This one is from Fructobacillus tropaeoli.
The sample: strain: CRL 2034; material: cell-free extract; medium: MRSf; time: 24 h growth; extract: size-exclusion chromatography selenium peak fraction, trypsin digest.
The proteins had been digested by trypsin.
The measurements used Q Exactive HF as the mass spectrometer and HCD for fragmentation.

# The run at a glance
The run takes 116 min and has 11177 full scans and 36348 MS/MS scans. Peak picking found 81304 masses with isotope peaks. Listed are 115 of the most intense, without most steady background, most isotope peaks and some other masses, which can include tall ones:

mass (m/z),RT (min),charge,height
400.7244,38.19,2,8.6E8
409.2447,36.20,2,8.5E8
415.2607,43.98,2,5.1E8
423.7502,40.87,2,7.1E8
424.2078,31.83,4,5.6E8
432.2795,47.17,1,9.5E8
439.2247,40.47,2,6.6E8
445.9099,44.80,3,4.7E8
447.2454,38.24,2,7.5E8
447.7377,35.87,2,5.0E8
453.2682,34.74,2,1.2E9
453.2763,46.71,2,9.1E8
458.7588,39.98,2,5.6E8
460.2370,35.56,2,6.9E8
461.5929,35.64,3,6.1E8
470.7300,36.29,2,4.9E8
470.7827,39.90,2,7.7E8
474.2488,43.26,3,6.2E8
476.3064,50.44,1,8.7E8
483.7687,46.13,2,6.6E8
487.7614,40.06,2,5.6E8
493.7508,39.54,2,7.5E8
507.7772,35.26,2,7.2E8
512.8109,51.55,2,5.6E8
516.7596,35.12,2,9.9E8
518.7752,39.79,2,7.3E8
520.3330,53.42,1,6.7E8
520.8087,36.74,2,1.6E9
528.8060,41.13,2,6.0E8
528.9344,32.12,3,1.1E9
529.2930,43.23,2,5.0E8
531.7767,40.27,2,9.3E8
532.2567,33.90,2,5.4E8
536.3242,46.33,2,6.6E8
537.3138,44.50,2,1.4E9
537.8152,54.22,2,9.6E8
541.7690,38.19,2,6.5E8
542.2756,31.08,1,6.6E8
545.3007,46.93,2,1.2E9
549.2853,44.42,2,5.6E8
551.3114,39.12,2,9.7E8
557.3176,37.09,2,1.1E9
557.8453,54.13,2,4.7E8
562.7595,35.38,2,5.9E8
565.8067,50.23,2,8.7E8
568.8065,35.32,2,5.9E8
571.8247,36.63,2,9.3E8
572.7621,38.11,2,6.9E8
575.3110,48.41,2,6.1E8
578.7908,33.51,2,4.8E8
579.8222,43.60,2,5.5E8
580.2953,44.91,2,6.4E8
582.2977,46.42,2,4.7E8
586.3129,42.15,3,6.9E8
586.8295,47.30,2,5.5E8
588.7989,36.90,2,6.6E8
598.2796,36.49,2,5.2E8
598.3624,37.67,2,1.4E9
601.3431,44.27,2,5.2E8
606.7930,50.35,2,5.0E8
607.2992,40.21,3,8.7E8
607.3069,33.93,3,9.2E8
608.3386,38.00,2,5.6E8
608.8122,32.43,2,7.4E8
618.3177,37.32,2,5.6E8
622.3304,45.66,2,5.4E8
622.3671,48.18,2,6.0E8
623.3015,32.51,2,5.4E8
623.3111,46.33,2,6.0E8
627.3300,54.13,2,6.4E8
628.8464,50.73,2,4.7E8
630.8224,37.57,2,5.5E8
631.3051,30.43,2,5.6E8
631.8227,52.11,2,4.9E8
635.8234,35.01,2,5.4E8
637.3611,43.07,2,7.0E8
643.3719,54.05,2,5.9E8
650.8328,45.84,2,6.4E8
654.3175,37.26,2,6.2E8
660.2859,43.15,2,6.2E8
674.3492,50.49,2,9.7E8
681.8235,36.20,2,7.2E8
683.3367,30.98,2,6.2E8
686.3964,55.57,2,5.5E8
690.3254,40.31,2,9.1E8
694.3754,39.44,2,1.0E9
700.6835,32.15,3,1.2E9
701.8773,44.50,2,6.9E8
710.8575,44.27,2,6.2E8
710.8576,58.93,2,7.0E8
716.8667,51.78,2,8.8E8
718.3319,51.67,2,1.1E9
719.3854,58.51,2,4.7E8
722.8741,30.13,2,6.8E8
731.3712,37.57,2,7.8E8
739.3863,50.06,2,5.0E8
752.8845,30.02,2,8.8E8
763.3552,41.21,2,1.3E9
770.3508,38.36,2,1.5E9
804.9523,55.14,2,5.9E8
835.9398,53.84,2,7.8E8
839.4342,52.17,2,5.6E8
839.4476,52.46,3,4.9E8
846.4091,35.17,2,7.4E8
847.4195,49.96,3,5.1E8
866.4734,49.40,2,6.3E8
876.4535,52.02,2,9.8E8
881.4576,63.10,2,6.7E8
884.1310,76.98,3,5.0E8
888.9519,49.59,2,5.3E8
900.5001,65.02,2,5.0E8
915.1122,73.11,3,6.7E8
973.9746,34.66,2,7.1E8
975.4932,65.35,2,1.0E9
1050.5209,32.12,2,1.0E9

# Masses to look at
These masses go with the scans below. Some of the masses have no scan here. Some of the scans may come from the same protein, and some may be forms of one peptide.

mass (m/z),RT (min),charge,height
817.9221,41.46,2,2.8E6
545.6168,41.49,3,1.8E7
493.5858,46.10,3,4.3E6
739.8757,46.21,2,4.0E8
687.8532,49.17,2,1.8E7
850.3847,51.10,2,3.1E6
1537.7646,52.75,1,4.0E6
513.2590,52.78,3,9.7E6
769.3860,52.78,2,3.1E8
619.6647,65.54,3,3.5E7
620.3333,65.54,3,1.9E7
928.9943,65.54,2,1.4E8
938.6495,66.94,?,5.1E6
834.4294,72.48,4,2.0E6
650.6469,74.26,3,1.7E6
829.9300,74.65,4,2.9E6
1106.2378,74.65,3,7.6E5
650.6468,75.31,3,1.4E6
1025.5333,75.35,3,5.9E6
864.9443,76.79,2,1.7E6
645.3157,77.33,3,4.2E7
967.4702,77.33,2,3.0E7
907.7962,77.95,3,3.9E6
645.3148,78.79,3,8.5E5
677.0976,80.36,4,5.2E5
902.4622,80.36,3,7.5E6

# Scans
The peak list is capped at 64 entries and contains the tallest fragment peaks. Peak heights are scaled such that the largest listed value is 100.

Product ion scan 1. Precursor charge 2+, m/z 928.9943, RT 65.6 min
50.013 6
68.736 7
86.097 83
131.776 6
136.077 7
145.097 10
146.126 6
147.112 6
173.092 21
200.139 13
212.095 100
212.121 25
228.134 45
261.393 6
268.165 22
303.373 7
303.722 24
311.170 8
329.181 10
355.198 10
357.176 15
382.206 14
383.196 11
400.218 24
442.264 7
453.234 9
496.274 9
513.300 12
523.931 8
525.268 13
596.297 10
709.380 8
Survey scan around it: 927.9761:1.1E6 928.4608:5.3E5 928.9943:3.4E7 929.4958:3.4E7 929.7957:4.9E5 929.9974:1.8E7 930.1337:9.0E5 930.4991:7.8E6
Rank 1: ATLNLEFYPVLAGSAYK
Estimated probability: 0.90
What each peak is:
147.112	y1
525.268	y5
596.297	y6
709.380	y7
173.092	b2
400.218	b4
513.300	b5
268.165	b3-H2O
382.206	b4-H2O
383.196	b4-NH3
496.274	b5-NH3
145.097	a2
200.139	int. LN-CO
228.134	int. LN
311.170	int. TLN-H2O
329.181	int. TLN
357.176	int. NLE
442.264	int. TLNL
86.097	imm L/I
136.077	imm Y

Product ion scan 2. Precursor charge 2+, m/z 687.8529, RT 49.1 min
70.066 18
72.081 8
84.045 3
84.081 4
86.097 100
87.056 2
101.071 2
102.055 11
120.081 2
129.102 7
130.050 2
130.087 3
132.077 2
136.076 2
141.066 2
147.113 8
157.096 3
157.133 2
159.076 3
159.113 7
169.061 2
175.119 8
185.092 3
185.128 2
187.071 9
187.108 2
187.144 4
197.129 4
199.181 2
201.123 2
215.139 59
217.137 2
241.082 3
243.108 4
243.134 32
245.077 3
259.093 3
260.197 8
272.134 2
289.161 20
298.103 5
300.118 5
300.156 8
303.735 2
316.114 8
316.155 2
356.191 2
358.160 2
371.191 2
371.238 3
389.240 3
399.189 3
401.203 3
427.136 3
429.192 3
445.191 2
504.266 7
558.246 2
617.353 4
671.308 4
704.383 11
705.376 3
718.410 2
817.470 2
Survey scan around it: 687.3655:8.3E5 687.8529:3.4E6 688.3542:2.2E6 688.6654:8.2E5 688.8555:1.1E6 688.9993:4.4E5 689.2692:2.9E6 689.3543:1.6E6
Rank 1: LEGEEISIDELK
Estimated probability: 0.99
What each peak is:
147.113	y1
260.197	y2
389.240	y3
504.266	y4
617.353	y5
704.383	y6
817.470	y7
243.134	b2
300.156	b3
558.246	b5
129.102	y1-H2O
130.087	y1-NH3
215.139	a2
159.076	int. EG-CO
169.061	int. EG-H2O
187.071	int. EG
201.123	int. IS
241.082	int. EE-H2O
245.077	int. DE
259.093	int. EE
298.103	int. EGE-H2O
316.114	int. EGE
358.160	int. IDE
445.191	int. SIDE
84.045	imm E-H2O
84.081	imm K-NH3
86.097	imm L/I
102.055	imm E

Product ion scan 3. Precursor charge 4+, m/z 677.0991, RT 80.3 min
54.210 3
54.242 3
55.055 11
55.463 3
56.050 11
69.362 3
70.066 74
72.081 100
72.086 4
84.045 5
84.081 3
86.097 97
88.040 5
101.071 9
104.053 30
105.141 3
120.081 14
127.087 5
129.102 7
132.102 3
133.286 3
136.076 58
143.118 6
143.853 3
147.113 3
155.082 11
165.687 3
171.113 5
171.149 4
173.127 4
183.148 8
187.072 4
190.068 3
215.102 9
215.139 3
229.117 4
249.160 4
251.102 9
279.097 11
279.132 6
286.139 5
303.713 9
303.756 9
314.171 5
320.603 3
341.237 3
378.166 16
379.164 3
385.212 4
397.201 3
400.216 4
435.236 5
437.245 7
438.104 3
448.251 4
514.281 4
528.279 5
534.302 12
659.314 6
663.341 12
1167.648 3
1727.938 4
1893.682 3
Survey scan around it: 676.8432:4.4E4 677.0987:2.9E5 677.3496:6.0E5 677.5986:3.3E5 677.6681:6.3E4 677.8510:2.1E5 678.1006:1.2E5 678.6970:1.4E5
Rank 1: DKGVQMMLDAVVDYLPGPLEVRPY
Estimated probability: 0.90
What each peak is:
279.132	y2
435.236	y3
534.302	y4
663.341	y5
437.245	y7++
514.281	y9++
400.216	b4
528.279	b5
659.314	b6
88.040	a1
127.087	int. PG-CO
143.118	int. AV-CO
155.082	int. PG
171.113	int. AV
187.072	int. DA
215.102	int. VD
229.117	int. LD
251.102	int. DY-CO
279.097	int. DY
286.139	int. DAV
314.171	int. VVD
378.166	int. VDY
70.066	imm P
72.081	imm V
84.045	imm E-H2O
84.081	imm K-NH3
86.097	imm L/I
101.071	imm Q
104.053	imm M
136.076	imm Y

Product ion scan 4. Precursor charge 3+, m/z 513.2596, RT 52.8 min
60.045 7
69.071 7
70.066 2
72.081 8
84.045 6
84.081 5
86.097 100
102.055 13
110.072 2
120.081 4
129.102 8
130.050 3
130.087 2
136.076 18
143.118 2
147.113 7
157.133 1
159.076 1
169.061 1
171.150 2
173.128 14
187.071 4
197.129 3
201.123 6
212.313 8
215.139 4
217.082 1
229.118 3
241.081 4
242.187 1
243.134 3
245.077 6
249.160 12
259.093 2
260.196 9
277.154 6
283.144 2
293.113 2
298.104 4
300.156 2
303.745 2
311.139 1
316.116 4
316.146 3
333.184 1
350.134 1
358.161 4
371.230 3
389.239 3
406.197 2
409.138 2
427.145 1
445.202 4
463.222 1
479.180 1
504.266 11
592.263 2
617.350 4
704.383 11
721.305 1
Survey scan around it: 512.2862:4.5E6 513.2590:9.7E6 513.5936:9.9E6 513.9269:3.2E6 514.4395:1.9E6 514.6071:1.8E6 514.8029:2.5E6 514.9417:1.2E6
Against scan 2, the neutral mass is about 163.07 Da heavier. Shared peaks include that scan's y1, y2, y3, y4, y5 and y6. Shifted by that mass: scan 2's b2 to 406.197 (b3 here), b3 to 463.222 (b4 here), b5 to 721.305 (b6 here).
Rank 1: YLEGEEISIDELK
Estimated probability: 0.99
What each peak is:
147.113	y1
260.196	y2
389.239	y3
504.266	y4
617.350	y5
704.383	y6
277.154	b2
406.197	b3
463.222	b4
592.263	b5
721.305	b6
129.102	y1-H2O
130.087	y1-NH3
242.187	y2-H2O
371.230	y3-H2O
249.160	a2
159.076	int. EG-CO
169.061	int. EG-H2O
173.128	int. IS-CO
187.071	int. EG
201.123	int. IS
215.139	int. LE-CO
217.082	int. DE-CO
229.118	int. ID
241.081	int. EE-H2O
243.134	int. LE
245.077	int. DE
259.093	int. EE
298.104	int. EGE-H2O
300.156	int. LEG
316.116	int. EGE
358.161	int. IDE
60.045	imm S
84.045	imm E-H2O
84.081	imm K-NH3
86.097	imm L/I
102.055	imm E
136.076	imm Y

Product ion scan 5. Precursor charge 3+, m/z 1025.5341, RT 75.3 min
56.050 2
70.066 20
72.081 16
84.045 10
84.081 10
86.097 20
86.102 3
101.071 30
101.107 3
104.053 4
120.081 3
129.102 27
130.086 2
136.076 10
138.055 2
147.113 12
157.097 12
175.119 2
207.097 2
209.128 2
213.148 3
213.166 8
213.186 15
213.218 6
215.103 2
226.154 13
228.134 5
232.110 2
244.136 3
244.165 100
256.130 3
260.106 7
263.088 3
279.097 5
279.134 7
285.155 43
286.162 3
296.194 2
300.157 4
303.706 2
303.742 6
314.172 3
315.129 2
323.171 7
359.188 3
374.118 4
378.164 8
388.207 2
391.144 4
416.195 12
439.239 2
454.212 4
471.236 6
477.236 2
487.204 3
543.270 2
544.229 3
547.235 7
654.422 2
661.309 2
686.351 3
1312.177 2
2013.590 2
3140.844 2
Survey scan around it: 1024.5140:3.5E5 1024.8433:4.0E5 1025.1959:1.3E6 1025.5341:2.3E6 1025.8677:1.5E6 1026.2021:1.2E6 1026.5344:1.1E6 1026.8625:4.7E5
Rank 1: GVQMMLDAVVDYLPGPLEVRPYVATDPK at M+1
Estimated probability: 0.90
What each peak is:
147.113	y1
244.165	y2
359.188	y3
157.097	b2
285.155	b3
416.195	b4
547.235	b5
130.086	y1-NH3
226.154	y2-H2O
388.207	y7-H2O++
129.102	a2
215.103	int. VD
228.134	int. VQ
232.110	int. QM-CO
260.106	int. QM
263.088	int. MM
279.097	int. DY
300.157	int. LDA
314.172	int. VVD
378.164	int. VDY
391.144	int. QMM
477.236	int. VVDY
70.066	imm P
72.081	imm V
84.045	imm E-H2O
84.081	imm K-NH3
86.097	imm L/I
101.071	imm Q
101.107	imm K
104.053	imm M
136.076	imm Y

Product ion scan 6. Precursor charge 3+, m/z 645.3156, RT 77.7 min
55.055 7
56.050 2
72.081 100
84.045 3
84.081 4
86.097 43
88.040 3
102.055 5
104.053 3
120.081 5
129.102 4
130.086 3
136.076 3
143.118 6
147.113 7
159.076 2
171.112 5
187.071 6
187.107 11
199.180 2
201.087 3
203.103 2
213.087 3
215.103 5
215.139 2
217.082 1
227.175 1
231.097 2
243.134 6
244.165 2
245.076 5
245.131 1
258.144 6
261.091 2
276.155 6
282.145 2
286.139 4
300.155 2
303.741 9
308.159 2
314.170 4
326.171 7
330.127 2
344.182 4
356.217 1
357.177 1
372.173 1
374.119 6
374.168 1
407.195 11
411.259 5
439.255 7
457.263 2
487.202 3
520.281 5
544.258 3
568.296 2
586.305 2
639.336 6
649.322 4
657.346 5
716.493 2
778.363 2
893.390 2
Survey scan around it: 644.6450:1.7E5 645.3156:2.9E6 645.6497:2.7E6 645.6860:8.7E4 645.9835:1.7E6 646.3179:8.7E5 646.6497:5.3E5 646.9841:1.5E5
Rank 1: ETLIEAVADVDEELMEK
Estimated probability: 0.99
What each peak is:
147.113	y1
276.155	y2
407.195	y3
520.281	y4
649.322	y5
778.363	y6
893.390	y7
231.097	b2
344.182	b3
457.263	b4
586.305	b5
657.346	b6
129.102	y1-H2O
130.086	y1-NH3
258.144	y2-H2O
213.087	b2-H2O
326.171	b3-H2O
439.255	b4-H2O
568.296	b5-H2O
639.336	b6-H2O
102.055	a1
203.103	a2
143.118	int. AV-CO
159.076	int. AD-CO
171.112	int. AV
187.071	int. AD
187.107	int. DV-CO
199.180	int. LI-CO
201.087	int. EA
215.103	int. DV
215.139	int. TL
217.082	int. DE-CO
227.175	int. LI
243.134	int. IE
245.076	int. DE
245.131	int. LM
261.091	int. ME
282.145	int. EAV-H2O
286.139	int. VAD
300.155	int. EAV
314.170	int. IEA
330.127	int. DVD
356.217	int. LIE
357.177	int. AVAD
372.173	int. EEL
374.119	int. DEE
487.202	int. DEEL
72.081	imm V
84.045	imm E-H2O
84.081	imm K-NH3
86.097	imm L/I
88.040	imm D
104.053	imm M

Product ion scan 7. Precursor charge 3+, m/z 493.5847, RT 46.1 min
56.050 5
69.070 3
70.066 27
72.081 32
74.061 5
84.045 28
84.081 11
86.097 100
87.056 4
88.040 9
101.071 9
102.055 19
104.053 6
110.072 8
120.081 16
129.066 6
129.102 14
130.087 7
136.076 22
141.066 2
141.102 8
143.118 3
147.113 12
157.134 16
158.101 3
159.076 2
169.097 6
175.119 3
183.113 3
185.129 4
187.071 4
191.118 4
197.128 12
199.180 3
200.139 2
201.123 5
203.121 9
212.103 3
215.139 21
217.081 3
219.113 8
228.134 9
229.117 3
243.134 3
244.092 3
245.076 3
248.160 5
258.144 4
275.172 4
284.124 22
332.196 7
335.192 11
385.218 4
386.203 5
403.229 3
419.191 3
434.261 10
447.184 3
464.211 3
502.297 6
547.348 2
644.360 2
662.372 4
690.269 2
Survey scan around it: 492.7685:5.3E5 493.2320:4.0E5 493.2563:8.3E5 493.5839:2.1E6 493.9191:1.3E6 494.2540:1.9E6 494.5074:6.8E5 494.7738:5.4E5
Rank 1: EIPADYQDIVSTK
Estimated probability: 0.99
What each peak is:
147.113	y1
74.061	y1++
248.160	y2
335.192	y3
434.261	y4
547.348	y5
662.372	y6
243.134	b2
129.102	y1-H2O
130.087	y1-NH3
644.360	y6-H2O
102.055	a1
215.139	a2
141.102	int. PA-CO
159.076	int. AD-CO
169.097	int. PA
187.071	int. AD
201.123	int. DI-CO
229.117	int. DI
244.092	int. QD
284.124	int. PAD
447.184	int. PADY
690.269	int. PADYQD
70.066	imm P
72.081	imm V
84.045	imm E-H2O
84.081	imm K-NH3
86.097	imm L/I
88.040	imm D
101.071	imm Q
136.076	imm Y

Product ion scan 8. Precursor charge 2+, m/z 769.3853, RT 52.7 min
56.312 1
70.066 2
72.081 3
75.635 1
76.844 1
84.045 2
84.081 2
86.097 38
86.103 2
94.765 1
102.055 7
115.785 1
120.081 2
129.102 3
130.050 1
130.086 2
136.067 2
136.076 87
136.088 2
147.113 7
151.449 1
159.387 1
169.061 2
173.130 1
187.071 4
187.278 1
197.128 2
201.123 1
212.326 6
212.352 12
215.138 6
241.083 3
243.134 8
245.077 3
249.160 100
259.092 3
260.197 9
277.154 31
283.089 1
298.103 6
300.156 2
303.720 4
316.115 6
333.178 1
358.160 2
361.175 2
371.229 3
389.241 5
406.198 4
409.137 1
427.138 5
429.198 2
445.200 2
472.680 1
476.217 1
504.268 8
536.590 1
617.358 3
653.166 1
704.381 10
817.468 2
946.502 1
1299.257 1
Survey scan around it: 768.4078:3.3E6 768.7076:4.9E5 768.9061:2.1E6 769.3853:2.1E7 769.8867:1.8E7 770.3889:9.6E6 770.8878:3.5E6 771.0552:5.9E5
Same neutral mass as scan 4, at another charge and at about the same time. Recurring here: that scan's b2, b3, y1, y2, y3, y4, y5 and y6.
Rank 1: YLEGEEISIDELK
Estimated probability: 0.99
What each peak is:
147.113	y1
260.197	y2
389.241	y3
504.268	y4
617.358	y5
704.381	y6
817.468	y7
946.502	y8
277.154	b2
406.198	b3
129.102	y1-H2O
130.086	y1-NH3
371.229	y3-H2O
249.160	a2
169.061	int. EG-H2O
173.130	int. IS-CO
187.071	int. EG
201.123	int. IS
215.138	int. LE-CO
241.083	int. EE-H2O
243.134	int. LE
245.077	int. DE
259.092	int. EE
298.103	int. EGE-H2O
300.156	int. LEG
316.115	int. EGE
358.160	int. IDE
429.198	int. LEGE
84.045	imm E-H2O
84.081	imm K-NH3
86.097	imm L/I
102.055	imm E
136.076	imm Y

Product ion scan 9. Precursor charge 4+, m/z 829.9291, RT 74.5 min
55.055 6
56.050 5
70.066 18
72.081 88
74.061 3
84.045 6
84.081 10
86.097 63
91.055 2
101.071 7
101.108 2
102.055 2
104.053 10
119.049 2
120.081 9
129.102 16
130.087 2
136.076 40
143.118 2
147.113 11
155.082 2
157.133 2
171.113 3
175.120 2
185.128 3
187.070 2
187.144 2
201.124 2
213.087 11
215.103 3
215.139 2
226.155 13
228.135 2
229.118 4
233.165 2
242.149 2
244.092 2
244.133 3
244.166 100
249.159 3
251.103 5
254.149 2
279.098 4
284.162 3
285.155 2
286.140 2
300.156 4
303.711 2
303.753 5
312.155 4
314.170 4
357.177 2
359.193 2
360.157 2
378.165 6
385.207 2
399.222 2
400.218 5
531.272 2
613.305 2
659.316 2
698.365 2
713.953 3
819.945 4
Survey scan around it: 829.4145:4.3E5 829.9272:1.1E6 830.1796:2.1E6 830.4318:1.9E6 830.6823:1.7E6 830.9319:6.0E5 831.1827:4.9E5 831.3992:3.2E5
Compared with scan 3, this peptide measures about 611.32 Da heavier. The peaks in common include scan 3's b4 and b6. Shifted by that mass, divided by the ion's charge: scan 3's y9++ to 819.945 (y15++ here).
Rank 1: DKGVQMMLDAVVDYLPGPLEVRPYVATDPK
Estimated probability: 0.90
What each peak is:
147.113	y1
74.061	y1++
244.166	y2
359.193	y3
531.272	y5
819.945	y15++
244.133	b2
400.218	b4
659.316	b6
129.102	y1-H2O
130.087	y1-NH3
226.155	y2-H2O
143.118	int. AV-CO
155.082	int. PG
171.113	int. AV
187.070	int. DA
201.124	int. LD-CO
213.087	int. DP
215.103	int. VD
228.135	int. VQ
229.118	int. LD
251.103	int. DY-CO
279.098	int. DY
285.155	int. GVQ
286.140	int. DAV
300.156	int. LDA
314.170	int. VVD
360.157	int. MLD
378.165	int. VDY
385.207	int. DAVV
399.222	int. LDAV
70.066	imm P
72.081	imm V
84.045	imm E-H2O
84.081	imm K-NH3
86.097	imm L/I
101.071	imm Q
101.108	imm K
102.055	imm E
104.053	imm M
136.076	imm Y

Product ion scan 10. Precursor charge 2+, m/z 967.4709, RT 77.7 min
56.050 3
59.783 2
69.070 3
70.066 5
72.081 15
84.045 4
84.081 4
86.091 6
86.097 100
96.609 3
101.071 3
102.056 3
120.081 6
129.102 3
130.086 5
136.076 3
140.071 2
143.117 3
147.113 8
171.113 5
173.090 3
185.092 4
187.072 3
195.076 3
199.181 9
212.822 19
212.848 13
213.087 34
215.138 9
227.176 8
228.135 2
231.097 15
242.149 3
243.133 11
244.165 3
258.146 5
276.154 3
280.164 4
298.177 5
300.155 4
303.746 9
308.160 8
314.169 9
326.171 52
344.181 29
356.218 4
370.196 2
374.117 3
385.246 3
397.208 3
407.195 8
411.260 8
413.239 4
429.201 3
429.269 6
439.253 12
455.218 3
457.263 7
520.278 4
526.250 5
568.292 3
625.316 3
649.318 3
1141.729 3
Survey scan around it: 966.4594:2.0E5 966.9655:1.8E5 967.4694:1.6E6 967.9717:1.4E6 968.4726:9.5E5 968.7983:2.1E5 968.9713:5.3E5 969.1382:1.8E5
The same neutral mass as scan 6, at another charge and at about the same time. Recurring here: scan 6's b2, b3, b4, y1, y2, y3, y4 and y5.
Rank 1: ETLIEAVADVDEELMEK
Estimated probability: 0.99
What each peak is:
147.113	y1
276.154	y2
407.195	y3
520.278	y4
649.318	y5
231.097	b2
344.181	b3
457.263	b4
129.102	y1-H2O
130.086	y1-NH3
258.146	y2-H2O
213.087	b2-H2O
326.171	b3-H2O
439.253	b4-H2O
568.292	b5-H2O
102.056	a1
429.269	a4
143.117	int. AV-CO
171.113	int. AV
187.072	int. AD
199.181	int. LI-CO
215.138	int. TL
227.176	int. LI
242.149	int. AVA
243.133	int. IE
300.155	int. EAV
314.169	int. IEA
356.218	int. LIE
374.117	int. DEE
413.239	int. IEAV
72.081	imm V
84.045	imm E-H2O
84.081	imm K-NH3
86.097	imm L/I

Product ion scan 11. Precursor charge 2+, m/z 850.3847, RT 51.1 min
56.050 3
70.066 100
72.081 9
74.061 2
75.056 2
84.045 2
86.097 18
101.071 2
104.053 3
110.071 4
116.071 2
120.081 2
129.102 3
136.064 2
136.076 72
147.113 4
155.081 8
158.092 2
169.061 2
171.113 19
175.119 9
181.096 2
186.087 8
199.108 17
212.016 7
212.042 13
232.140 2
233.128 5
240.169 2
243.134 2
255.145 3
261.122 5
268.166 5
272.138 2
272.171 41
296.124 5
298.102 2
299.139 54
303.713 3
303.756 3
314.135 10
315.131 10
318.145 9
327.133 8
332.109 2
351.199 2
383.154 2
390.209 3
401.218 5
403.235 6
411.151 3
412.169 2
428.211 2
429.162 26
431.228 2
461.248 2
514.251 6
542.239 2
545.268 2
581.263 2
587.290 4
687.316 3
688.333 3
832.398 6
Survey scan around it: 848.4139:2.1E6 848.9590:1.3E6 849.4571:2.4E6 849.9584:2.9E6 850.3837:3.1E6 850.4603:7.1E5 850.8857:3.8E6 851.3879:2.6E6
Rank 1: YYPTDDLGSTWEPR
Estimated probability: 0.99
What each peak is:
175.119	y1
272.171	y2
401.218	y3
587.290	y4
688.333	y5
832.398	y7
687.316	y12++
327.133	b2
158.092	y1-NH3
255.145	y2-NH3
299.139	a2
171.113	int. LG
181.096	int. PT-H2O
199.108	int. PT
233.128	int. YP-CO
261.122	int. YP
296.124	int. PTD-H2O
314.135	int. PTD
332.109	int. TDD
429.162	int. PTDD
70.066	imm P
74.061	imm T
84.045	imm E-H2O
86.097	imm L/I
136.076	imm Y

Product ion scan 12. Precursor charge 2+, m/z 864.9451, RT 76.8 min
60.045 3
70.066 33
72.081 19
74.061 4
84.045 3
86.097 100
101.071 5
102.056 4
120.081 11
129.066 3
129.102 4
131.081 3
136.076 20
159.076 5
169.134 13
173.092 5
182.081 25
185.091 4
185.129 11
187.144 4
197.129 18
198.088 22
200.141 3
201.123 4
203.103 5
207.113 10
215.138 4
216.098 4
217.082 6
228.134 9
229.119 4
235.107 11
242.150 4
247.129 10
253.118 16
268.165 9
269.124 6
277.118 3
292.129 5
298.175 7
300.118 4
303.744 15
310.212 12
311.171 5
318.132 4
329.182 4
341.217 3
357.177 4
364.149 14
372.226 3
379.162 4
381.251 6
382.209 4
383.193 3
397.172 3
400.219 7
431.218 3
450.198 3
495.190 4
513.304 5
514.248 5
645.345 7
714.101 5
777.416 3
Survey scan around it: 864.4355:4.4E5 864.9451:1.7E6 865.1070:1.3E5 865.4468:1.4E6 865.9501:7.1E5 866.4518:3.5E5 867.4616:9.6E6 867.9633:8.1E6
Compared with scan 1, this peptide measures about 128.10 Da lighter. The peaks in common include scan 1's b2, b4 and b5. Shifted by that mass: that scan's y5 to 397.172 (y4 here).
Rank 1: ATLNLEFYPVLAGSAY
Estimated probability: 0.90
What each peak is:
182.081	y1
253.118	y2
397.172	y4
777.416	y8
173.092	b2
400.219	b4
513.304	b5
235.107	y2-H2O
379.162	y4-H2O
450.198	y5-H2O
268.165	b3-H2O
382.209	b4-H2O
383.193	b4-NH3
372.226	a4
101.071	int. AG-CO
129.066	int. AG
131.081	int. SA-CO
159.076	int. SA
169.134	int. PV-CO
185.129	int. LA
187.144	int. TL-CO
197.129	int. PV
198.088	int. AGS-H2O
200.141	int. LN-CO
215.138	int. TL
216.098	int. AGS
228.134	int. LN
242.150	int. LAG
277.118	int. EF
310.212	int. PVL
311.171	int. TLN-H2O
329.182	int. TLN
341.217	int. LNL
357.177	int. NLE
381.251	int. PVLA
60.045	imm S
70.066	imm P
72.081	imm V
74.061	imm T
84.045	imm E-H2O
86.097	imm L/I
102.056	imm E
120.081	imm F
136.076	imm Y

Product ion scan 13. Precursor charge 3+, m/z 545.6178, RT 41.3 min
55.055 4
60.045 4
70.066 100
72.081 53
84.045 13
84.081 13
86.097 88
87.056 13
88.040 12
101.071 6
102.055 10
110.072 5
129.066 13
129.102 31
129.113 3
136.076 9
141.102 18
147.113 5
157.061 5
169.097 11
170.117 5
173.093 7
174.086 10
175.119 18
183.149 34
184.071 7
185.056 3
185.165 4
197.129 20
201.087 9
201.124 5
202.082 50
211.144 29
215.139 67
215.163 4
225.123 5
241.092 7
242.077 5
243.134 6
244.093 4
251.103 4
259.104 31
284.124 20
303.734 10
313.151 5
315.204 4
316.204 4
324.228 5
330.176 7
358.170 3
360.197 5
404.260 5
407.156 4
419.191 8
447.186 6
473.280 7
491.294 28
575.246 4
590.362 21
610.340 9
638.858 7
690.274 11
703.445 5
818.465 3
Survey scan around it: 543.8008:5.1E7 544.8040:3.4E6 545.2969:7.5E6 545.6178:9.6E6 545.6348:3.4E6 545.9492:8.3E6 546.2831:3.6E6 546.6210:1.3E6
Relative to scan 7, the neutral mass is about 156.10 Da heavier. The peaks in common include that scan's b2. Shifted by that mass: that scan's y2 to 404.260 (y3 here), y3 to 491.294 (y4 here), y4 to 590.362 (y5 here), y5 to 703.445 (y6 here), y6 to 818.465 (y7 here).
Rank 1: EIPADYQDIVSTKR
Estimated probability: 0.99
What each peak is:
175.119	y1
404.260	y3
491.294	y4
590.362	y5
703.445	y6
818.465	y7
243.134	b2
473.280	y4-H2O
225.123	b2-H2O
102.055	a1
215.139	a2
141.102	int. PA-CO
169.097	int. PA
183.149	int. IP-CO
211.144	int. IP
244.093	int. QD
284.124	int. PAD
407.156	int. DYQ
447.186	int. PADY
575.246	int. PADYQ
690.274	int. PADYQD
60.045	imm S
70.066	imm P
72.081	imm V
84.045	imm E-H2O
84.081	imm K-NH3
86.097	imm L/I
88.040	imm D
101.071	imm Q
129.113	imm R
136.076	imm Y

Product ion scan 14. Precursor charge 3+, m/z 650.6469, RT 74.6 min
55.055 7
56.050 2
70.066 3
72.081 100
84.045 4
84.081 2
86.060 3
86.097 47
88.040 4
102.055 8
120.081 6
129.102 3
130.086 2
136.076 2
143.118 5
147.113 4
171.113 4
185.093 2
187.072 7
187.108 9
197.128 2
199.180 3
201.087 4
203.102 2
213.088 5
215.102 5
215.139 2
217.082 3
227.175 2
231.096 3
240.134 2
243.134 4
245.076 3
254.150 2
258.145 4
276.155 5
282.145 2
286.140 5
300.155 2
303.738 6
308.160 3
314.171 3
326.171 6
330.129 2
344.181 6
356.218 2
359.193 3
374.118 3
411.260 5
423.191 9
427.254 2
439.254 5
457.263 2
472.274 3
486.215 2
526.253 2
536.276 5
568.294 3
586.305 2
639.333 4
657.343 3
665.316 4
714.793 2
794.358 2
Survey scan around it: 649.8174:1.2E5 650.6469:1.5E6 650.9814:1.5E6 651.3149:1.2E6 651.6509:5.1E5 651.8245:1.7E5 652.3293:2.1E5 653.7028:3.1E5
Against scan 10, this peptide measures about 15.99 Da heavier. Recurring here: scan 10's b2, b3, b4, y1 and y2. Moved by the same mass: scan 10's y3 to 423.191, y4 to 536.276, y5 to 665.316.
Rank 1: ETLIEAVADVDEELM[+15.9949]EK
Estimated probability: 0.99
What each peak is:
147.113	y1
276.155	y2
423.191	y3
536.276	y4
665.316	y5
794.358	y6
231.096	b2
344.181	b3
457.263	b4
586.305	b5
657.343	b6
129.102	y1-H2O
130.086	y1-NH3
258.145	y2-H2O
359.193	y3-CH4SO
472.274	y4-CH4SO
213.088	b2-H2O
326.171	b3-H2O
439.254	b4-H2O
568.294	b5-H2O
639.333	b6-H2O
102.055	a1
203.102	a2
143.118	int. AV-CO
171.113	int. AV
187.072	int. AD
187.108	int. DV-CO
197.128	int. TL-H2O
199.180	int. LI-CO
201.087	int. EA
215.102	int. DV
215.139	int. TL
217.082	int. DE-CO
227.175	int. LI
243.134	int. IE
245.076	int. DE
282.145	int. EAV-H2O
286.140	int. VAD
300.155	int. EAV
314.171	int. IEA
330.129	int. DVD
356.218	int. LIE
374.118	int. DEE
427.254	int. LIEA
72.081	imm V
84.045	imm E-H2O
84.081	imm K-NH3
86.097	imm L/I
88.040	imm D

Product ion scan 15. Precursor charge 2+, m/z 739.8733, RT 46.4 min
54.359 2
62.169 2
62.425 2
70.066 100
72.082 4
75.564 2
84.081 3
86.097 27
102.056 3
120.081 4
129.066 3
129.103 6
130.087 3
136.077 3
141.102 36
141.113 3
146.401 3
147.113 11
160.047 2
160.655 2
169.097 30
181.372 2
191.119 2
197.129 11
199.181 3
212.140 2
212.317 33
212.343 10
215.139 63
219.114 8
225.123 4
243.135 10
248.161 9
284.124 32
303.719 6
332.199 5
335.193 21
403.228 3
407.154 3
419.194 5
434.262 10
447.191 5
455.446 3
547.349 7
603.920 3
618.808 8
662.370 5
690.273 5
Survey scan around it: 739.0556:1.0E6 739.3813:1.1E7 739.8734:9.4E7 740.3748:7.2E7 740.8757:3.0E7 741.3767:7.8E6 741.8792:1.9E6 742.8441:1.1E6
Same neutral mass as scan 7, in a different charge state and at about the same time. Recurring here: scan 7's b2, y1, y2, y3, y4, y5 and y6.
Rank 1: EIPADYQDIVSTK
Estimated probability: 0.99
What each peak is:
147.113	y1
248.161	y2
335.193	y3
434.262	y4
547.349	y5
662.370	y6
618.808	y11++
243.135	b2
129.103	y1-H2O
130.087	y1-NH3
225.123	b2-H2O
102.056	a1
215.139	a2
141.102	int. PA-CO
169.097	int. PA
284.124	int. PAD
407.154	int. DYQ
447.191	int. PADY
690.273	int. PADYQD
70.066	imm P
72.082	imm V
84.081	imm K-NH3
86.097	imm L/I
136.077	imm Y

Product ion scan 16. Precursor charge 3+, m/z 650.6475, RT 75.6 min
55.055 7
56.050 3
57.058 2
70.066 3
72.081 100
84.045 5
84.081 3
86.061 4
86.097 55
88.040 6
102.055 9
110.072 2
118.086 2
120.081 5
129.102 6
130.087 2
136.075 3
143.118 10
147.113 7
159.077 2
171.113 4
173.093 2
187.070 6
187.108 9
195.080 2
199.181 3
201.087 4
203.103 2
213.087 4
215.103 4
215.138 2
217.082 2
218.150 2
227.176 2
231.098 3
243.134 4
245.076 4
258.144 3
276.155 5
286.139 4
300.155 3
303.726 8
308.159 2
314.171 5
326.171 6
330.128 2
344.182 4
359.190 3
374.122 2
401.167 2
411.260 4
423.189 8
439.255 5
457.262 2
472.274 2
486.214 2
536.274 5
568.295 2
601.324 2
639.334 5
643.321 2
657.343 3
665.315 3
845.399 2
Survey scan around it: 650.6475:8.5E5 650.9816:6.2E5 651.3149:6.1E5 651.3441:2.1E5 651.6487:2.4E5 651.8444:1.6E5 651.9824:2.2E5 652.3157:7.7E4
The same precursor as scan 14. Shared peaks include that scan's b3, b4, b6, y1, y2, y3, y4 and y5.
Rank 1: ETLIEAVADVDEELM[+15.9949]EK
Estimated probability: 0.99
What each peak is:
147.113	y1
276.155	y2
423.189	y3
536.274	y4
665.315	y5
231.098	b2
344.182	b3
457.262	b4
657.343	b6
129.102	y1-H2O
130.087	y1-NH3
258.144	y2-H2O
359.190	y3-CH4SO
472.274	y4-CH4SO
213.087	b2-H2O
326.171	b3-H2O
439.255	b4-H2O
568.295	b5-H2O
639.334	b6-H2O
102.055	a1
203.103	a2
143.118	int. AV-CO
159.077	int. AD-CO
171.113	int. AV
173.093	int. EA-CO
187.070	int. AD
187.108	int. DV-CO
199.181	int. LI-CO
201.087	int. EA
215.103	int. DV
215.138	int. TL
217.082	int. DE-CO
227.176	int. LI
243.134	int. IE
245.076	int. DE
286.139	int. VAD
300.155	int. EAV
314.171	int. IEA
330.128	int. DVD
401.167	int. ADVD
72.081	imm V
84.045	imm E-H2O
84.081	imm K-NH3
86.097	imm L/I
88.040	imm D

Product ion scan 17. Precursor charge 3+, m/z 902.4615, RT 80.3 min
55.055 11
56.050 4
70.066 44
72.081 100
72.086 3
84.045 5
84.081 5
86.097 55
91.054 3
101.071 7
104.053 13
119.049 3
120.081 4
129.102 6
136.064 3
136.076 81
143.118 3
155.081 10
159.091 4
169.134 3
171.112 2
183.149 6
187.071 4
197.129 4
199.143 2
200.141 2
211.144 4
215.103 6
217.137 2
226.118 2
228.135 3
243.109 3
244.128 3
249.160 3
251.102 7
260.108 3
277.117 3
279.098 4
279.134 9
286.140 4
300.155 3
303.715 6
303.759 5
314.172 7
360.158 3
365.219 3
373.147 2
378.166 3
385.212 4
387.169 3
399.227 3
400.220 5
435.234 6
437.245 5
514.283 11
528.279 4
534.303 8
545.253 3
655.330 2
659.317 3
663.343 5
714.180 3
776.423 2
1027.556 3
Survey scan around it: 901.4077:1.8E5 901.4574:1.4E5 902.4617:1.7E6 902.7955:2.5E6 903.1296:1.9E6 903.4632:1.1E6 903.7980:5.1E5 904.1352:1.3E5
The same neutral mass as scan 3, at another charge and at about the same time. Recurring here: that scan's b5, b6, y2, y3, y4, y5, y7++ and y9++.
Rank 1: DKGVQMMLDAVVDYLPGPLEVRPY
Estimated probability: 0.99
What each peak is:
279.134	y2
435.234	y3
534.303	y4
663.343	y5
776.423	y6
437.245	y7++
1027.556	y9
514.283	y9++
244.128	b2
400.220	b4
528.279	b5
659.317	b6
545.253	b10++
226.118	b2-H2O
387.169	b7-NH3++
143.118	int. AV-CO
155.081	int. PG
171.112	int. AV
183.149	int. LP-CO
187.071	int. DA
199.143	int. VV
200.141	int. VQ-CO
211.144	int. LP
215.103	int. VD
228.135	int. VQ
251.102	int. DY-CO
260.108	int. QM
279.098	int. DY
286.140	int. DAV
300.155	int. LDA
314.172	int. VVD
360.158	int. MLD
365.219	int. LPGP
378.166	int. VDY
399.227	int. LDAV
70.066	imm P
72.081	imm V
84.045	imm E-H2O
84.081	imm K-NH3
86.097	imm L/I
101.071	imm Q
104.053	imm M
136.076	imm Y

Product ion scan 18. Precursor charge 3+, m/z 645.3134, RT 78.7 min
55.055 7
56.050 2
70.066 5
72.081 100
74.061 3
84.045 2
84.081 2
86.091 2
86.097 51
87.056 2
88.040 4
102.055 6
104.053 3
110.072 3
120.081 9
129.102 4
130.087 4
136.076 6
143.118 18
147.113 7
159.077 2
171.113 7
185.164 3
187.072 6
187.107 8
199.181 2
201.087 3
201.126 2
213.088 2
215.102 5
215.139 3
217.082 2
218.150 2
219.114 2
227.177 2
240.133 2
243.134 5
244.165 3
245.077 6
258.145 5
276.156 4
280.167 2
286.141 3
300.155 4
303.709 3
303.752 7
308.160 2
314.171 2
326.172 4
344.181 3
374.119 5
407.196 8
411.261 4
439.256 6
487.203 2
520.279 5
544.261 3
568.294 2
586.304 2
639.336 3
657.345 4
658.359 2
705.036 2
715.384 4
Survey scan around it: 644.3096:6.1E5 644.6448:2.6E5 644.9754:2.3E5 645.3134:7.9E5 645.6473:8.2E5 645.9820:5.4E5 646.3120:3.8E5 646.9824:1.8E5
The same precursor as scan 6. Recurring here: scan 6's b3, b5, b6, y1, y2, y3 and y4.
Rank 1: ETLIEAVADVDEELMEK
Estimated probability: 0.90
What each peak is:
147.113	y1
74.061	y1++
276.156	y2
407.196	y3
520.279	y4
344.181	b3
586.304	b5
657.345	b6
129.102	y1-H2O
130.087	y1-NH3
258.145	y2-H2O
213.088	b2-H2O
326.172	b3-H2O
439.256	b4-H2O
568.294	b5-H2O
639.336	b6-H2O
102.055	a1
143.118	int. AV-CO
159.077	int. AD-CO
171.113	int. AV
187.072	int. AD
187.107	int. DV-CO
199.181	int. LI-CO
201.087	int. EA
215.102	int. DV
215.139	int. TL
217.082	int. DE-CO
227.177	int. LI
243.134	int. IE
245.077	int. DE
286.141	int. VAD
300.155	int. EAV
314.171	int. IEA
374.119	int. DEE
487.203	int. DEEL
72.081	imm V
84.045	imm E-H2O
84.081	imm K-NH3
86.097	imm L/I
88.040	imm D
104.053	imm M

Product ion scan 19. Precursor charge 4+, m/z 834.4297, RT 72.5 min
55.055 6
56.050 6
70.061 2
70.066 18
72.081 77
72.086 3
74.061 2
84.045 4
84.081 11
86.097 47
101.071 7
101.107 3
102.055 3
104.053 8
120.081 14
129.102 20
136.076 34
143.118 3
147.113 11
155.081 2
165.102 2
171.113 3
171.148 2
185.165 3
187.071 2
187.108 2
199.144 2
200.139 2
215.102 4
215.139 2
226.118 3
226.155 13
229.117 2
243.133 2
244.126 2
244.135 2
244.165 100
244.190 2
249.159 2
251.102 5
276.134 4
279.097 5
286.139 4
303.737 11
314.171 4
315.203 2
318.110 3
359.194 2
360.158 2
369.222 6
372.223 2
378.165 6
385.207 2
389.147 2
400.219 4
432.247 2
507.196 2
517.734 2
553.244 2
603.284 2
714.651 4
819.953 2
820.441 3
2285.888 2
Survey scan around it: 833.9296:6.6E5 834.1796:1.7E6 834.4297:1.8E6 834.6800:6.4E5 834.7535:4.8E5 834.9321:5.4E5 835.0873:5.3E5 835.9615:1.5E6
Rank 1: DKGVQM[+15.9949]MLDAVVDYLPGPLEVRPYVATDPK at M+2
Estimated probability: 0.50
Alternatives: DKGVQMM[+15.9949]LDAVVDYLPGPLEVRPYVATDPK at M+2, 0.40
Same sequence; the site is what is uncertain.
What each peak is under the best match:
147.113	y1
74.061	y1++
244.165	y2
359.194	y3
819.953	y15++
244.126	b2
400.219	b4
517.734	b9++
553.244	b10++
129.102	y1-H2O
226.155	y2-H2O
226.118	b2-H2O
372.223	a4
143.118	int. AV-CO
155.081	int. PG
171.113	int. AV
171.148	int. VV-CO
187.071	int. DA
187.108	int. VD-CO
199.144	int. VV
215.102	int. VD
215.139	int. LE-CO
229.117	int. LD
243.133	int. LE
251.102	int. DY-CO
279.097	int. DY
286.139	int. DAV
314.171	int. VVD
360.158	int. MLD
378.165	int. VDY
385.207	int. DAVV
507.196	int. M[+15.9949]MLD
70.066	imm P
72.081	imm V
84.045	imm E-H2O
84.081	imm K-NH3
86.097	imm L/I
101.071	imm Q
101.107	imm K
102.055	imm E
104.053	imm M
136.076	imm Y

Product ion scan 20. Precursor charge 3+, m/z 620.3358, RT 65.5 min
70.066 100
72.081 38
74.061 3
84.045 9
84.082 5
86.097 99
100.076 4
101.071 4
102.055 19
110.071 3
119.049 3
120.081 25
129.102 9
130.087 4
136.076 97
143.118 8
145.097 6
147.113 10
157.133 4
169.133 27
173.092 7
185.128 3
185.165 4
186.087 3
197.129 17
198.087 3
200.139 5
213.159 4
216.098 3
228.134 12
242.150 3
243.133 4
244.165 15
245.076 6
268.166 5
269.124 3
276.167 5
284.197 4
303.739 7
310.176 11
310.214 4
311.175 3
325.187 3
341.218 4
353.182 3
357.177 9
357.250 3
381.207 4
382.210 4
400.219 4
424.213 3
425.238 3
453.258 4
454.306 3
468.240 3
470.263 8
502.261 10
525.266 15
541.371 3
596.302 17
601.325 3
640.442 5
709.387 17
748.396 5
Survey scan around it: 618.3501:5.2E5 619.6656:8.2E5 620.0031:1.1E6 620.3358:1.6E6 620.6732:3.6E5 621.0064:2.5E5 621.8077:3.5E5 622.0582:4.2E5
Rank 1: ATLNLEFYPVLAGSAYK at M+2
Estimated probability: 0.99
What each peak is:
147.113	y1
74.061	y1++
310.176	y2
525.266	y5
596.302	y6
709.387	y7
453.258	y9++
173.092	b2
400.219	b4
129.102	y1-H2O
130.087	y1-NH3
268.166	b3-H2O
382.210	b4-H2O
145.097	a2
157.133	int. LA-CO
169.133	int. PV-CO
185.128	int. LA
185.165	int. VL-CO
197.129	int. PV
198.087	int. AGS-H2O
200.139	int. LN-CO
213.159	int. VL
216.098	int. AGS
228.134	int. LN
242.150	int. LAG
243.133	int. LE
284.197	int. VLA
310.214	int. PVL
341.218	int. LNL
357.177	int. NLE
470.263	int. LNLE
70.066	imm P
72.081	imm V
84.045	imm E-H2O
84.082	imm K-NH3
86.097	imm L/I
102.055	imm E
120.081	imm F
136.076	imm Y

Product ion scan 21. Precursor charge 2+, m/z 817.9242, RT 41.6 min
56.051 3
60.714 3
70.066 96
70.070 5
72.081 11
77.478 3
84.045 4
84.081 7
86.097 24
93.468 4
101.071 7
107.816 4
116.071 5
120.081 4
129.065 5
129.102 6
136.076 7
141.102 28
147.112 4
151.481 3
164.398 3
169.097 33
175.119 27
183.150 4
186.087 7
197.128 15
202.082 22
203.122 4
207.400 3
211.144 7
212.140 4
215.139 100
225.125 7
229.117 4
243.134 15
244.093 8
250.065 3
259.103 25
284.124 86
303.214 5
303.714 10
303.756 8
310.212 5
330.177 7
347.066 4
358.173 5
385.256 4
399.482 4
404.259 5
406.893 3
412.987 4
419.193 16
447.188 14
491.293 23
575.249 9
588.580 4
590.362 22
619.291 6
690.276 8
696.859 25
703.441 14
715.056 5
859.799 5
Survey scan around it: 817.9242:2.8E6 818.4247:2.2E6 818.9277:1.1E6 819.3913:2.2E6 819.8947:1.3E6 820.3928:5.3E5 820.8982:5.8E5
The same neutral mass as scan 13, in a different charge state and at about the same time. Recurring here: that scan's b2, y1, y3, y4, y5 and y6.
Rank 1: EIPADYQDIVSTKR
Estimated probability: 0.99
What each peak is:
175.119	y1
303.214	y2
404.259	y3
491.293	y4
590.362	y5
703.441	y6
696.859	y12++
243.134	b2
225.125	b2-H2O
215.139	a2
141.102	int. PA-CO
169.097	int. PA
183.150	int. IP-CO
211.144	int. IP
229.117	int. DI
244.093	int. QD
284.124	int. PAD
447.188	int. PADY
575.249	int. PADYQ
690.276	int. PADYQD
70.066	imm P
72.081	imm V
84.045	imm E-H2O
84.081	imm K-NH3
86.097	imm L/I
101.071	imm Q
136.076	imm Y

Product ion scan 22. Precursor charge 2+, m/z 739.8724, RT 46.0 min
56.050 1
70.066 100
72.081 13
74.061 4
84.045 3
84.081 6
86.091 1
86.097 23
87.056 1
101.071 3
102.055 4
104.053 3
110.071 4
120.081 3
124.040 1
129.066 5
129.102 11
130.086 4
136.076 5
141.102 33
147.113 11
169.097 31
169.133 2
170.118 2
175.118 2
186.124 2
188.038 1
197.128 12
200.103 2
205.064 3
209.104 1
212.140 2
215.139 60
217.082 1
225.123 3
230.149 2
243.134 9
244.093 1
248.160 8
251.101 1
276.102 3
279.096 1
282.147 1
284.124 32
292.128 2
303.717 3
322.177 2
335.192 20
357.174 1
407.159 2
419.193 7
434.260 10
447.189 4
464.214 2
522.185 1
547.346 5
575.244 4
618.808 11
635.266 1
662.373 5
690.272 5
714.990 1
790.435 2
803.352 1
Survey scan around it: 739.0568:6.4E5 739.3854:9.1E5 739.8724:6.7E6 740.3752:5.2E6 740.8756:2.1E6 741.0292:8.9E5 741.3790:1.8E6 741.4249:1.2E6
The same precursor as scan 15 and at about the same time. The peaks in common include that scan's b2, y1, y2, y3, y4, y5, y6 and y11++.
Rank 1: EIPADYQDIVSTK
Estimated probability: 0.99
What each peak is:
147.113	y1
248.160	y2
335.192	y3
434.260	y4
547.346	y5
662.373	y6
790.435	y7
618.808	y11++
243.134	b2
129.102	y1-H2O
130.086	y1-NH3
230.149	y2-H2O
225.123	b2-H2O
322.177	b3-H2O
102.055	a1
215.139	a2
141.102	int. PA-CO
169.097	int. PA
244.093	int. QD
251.101	int. DY-CO
279.096	int. DY
284.124	int. PAD
292.128	int. YQ
357.174	int. QDI
407.159	int. DYQ
447.189	int. PADY
522.185	int. DYQD
575.244	int. PADYQ
690.272	int. PADYQD
70.066	imm P
72.081	imm V
74.061	imm T
84.045	imm E-H2O
84.081	imm K-NH3
86.097	imm L/I
101.071	imm Q
136.076	imm Y

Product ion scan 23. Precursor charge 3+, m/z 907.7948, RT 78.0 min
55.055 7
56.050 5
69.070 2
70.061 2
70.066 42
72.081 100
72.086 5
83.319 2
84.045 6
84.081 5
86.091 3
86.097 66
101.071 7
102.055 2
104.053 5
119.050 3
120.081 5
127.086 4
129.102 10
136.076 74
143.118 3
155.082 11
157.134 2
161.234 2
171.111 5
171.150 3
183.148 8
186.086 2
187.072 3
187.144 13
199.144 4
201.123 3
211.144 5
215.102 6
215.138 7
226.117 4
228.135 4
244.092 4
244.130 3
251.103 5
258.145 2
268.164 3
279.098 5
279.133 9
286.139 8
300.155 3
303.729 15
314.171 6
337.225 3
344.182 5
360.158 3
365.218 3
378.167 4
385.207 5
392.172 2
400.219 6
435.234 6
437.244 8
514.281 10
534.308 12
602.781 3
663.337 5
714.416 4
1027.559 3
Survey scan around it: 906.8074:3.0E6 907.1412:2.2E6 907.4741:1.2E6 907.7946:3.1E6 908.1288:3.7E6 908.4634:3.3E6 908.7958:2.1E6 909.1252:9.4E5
Rank 1: DKGVQM[+15.9949]MLDAVVDYLPGPLEVRPY
Estimated probability: 0.20
Alternatives: DKGVQMM[+15.9949]LDAVVDYLPGPLEVRPY, 0.15
Same sequence; the site is what is uncertain.
What each peak is under the best match:
279.133	y2
435.234	y3
534.308	y4
663.337	y5
437.244	y7++
1027.559	y9
514.281	y9++
244.130	b2
400.219	b4
602.781	b11++
226.117	b2-H2O
127.086	int. PG-CO
143.118	int. AV-CO
155.082	int. PG
171.111	int. AV
171.150	int. VV-CO
183.148	int. LP-CO
187.072	int. DA
199.144	int. VV
211.144	int. LP
215.102	int. VD
228.135	int. VQ
251.103	int. DY-CO
268.164	int. LPG
279.098	int. DY
286.139	int. DAV
300.155	int. LDA
314.171	int. VVD
360.158	int. MLD
365.218	int. LPGP
378.167	int. VDY
385.207	int. DAVV
70.066	imm P
72.081	imm V
84.045	imm E-H2O
84.081	imm K-NH3
86.097	imm L/I
101.071	imm Q
102.055	imm E
104.053	imm M
136.076	imm Y

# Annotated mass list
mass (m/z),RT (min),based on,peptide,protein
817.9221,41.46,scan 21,EIPADYQDIVSTKR,fusA
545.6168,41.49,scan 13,EIPADYQDIVSTKR,fusA
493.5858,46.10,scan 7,EIPADYQDIVSTK,fusA
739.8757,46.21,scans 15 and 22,EIPADYQDIVSTK,fusA
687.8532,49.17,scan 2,LEGEEISIDELK,fusA
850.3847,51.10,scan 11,YYPTDDLGSTWEPR,fusA
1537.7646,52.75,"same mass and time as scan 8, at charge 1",YLEGEEISIDELK,fusA
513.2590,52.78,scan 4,YLEGEEISIDELK,fusA
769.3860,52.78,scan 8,YLEGEEISIDELK,fusA
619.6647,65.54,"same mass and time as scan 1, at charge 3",ATLNLEFYPVLAGSAYK,fusA
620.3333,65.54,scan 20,ATLNLEFYPVLAGSAYK at M+2,fusA
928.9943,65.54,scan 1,ATLNLEFYPVLAGSAYK,fusA
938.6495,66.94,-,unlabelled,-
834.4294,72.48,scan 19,DKGVQM[+15.9949]MLDAVVDYLPGPLEVRPYVATDPK at M+2 (site uncertain),fusA
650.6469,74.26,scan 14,ETLIEAVADVDEELM[+15.9949]EK,fusA
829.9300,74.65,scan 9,DKGVQMMLDAVVDYLPGPLEVRPYVATDPK,fusA
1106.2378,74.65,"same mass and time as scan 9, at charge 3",DKGVQMMLDAVVDYLPGPLEVRPYVATDPK,fusA
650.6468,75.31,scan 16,ETLIEAVADVDEELM[+15.9949]EK,fusA
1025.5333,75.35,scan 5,GVQMMLDAVVDYLPGPLEVRPYVATDPK at M+1,fusA
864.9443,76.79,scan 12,ATLNLEFYPVLAGSAY,fusA
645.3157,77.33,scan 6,ETLIEAVADVDEELMEK,fusA
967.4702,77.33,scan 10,ETLIEAVADVDEELMEK,fusA
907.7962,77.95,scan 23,DKGVQM[+15.9949]MLDAVVDYLPGPLEVRPY (only a guess),"fusA, if the peptide is right"
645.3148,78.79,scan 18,ETLIEAVADVDEELMEK,fusA
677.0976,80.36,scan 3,DKGVQMMLDAVVDYLPGPLEVRPY,fusA
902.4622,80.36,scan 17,DKGVQMMLDAVVDYLPGPLEVRPY,fusA

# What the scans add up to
- Scans 1, 2, 3, 4, 5, 6, 7, 8, 9, 10, 11, 12, 13, 14, 15, 16, 17, 18, 19, 20, 21 and 22: 11 peptides of Elongation factor G (fusA, A0A3F3HA15). These scans cover residues 194-251 and 257-303 of its 703 residues. Scan 23 may belong here too.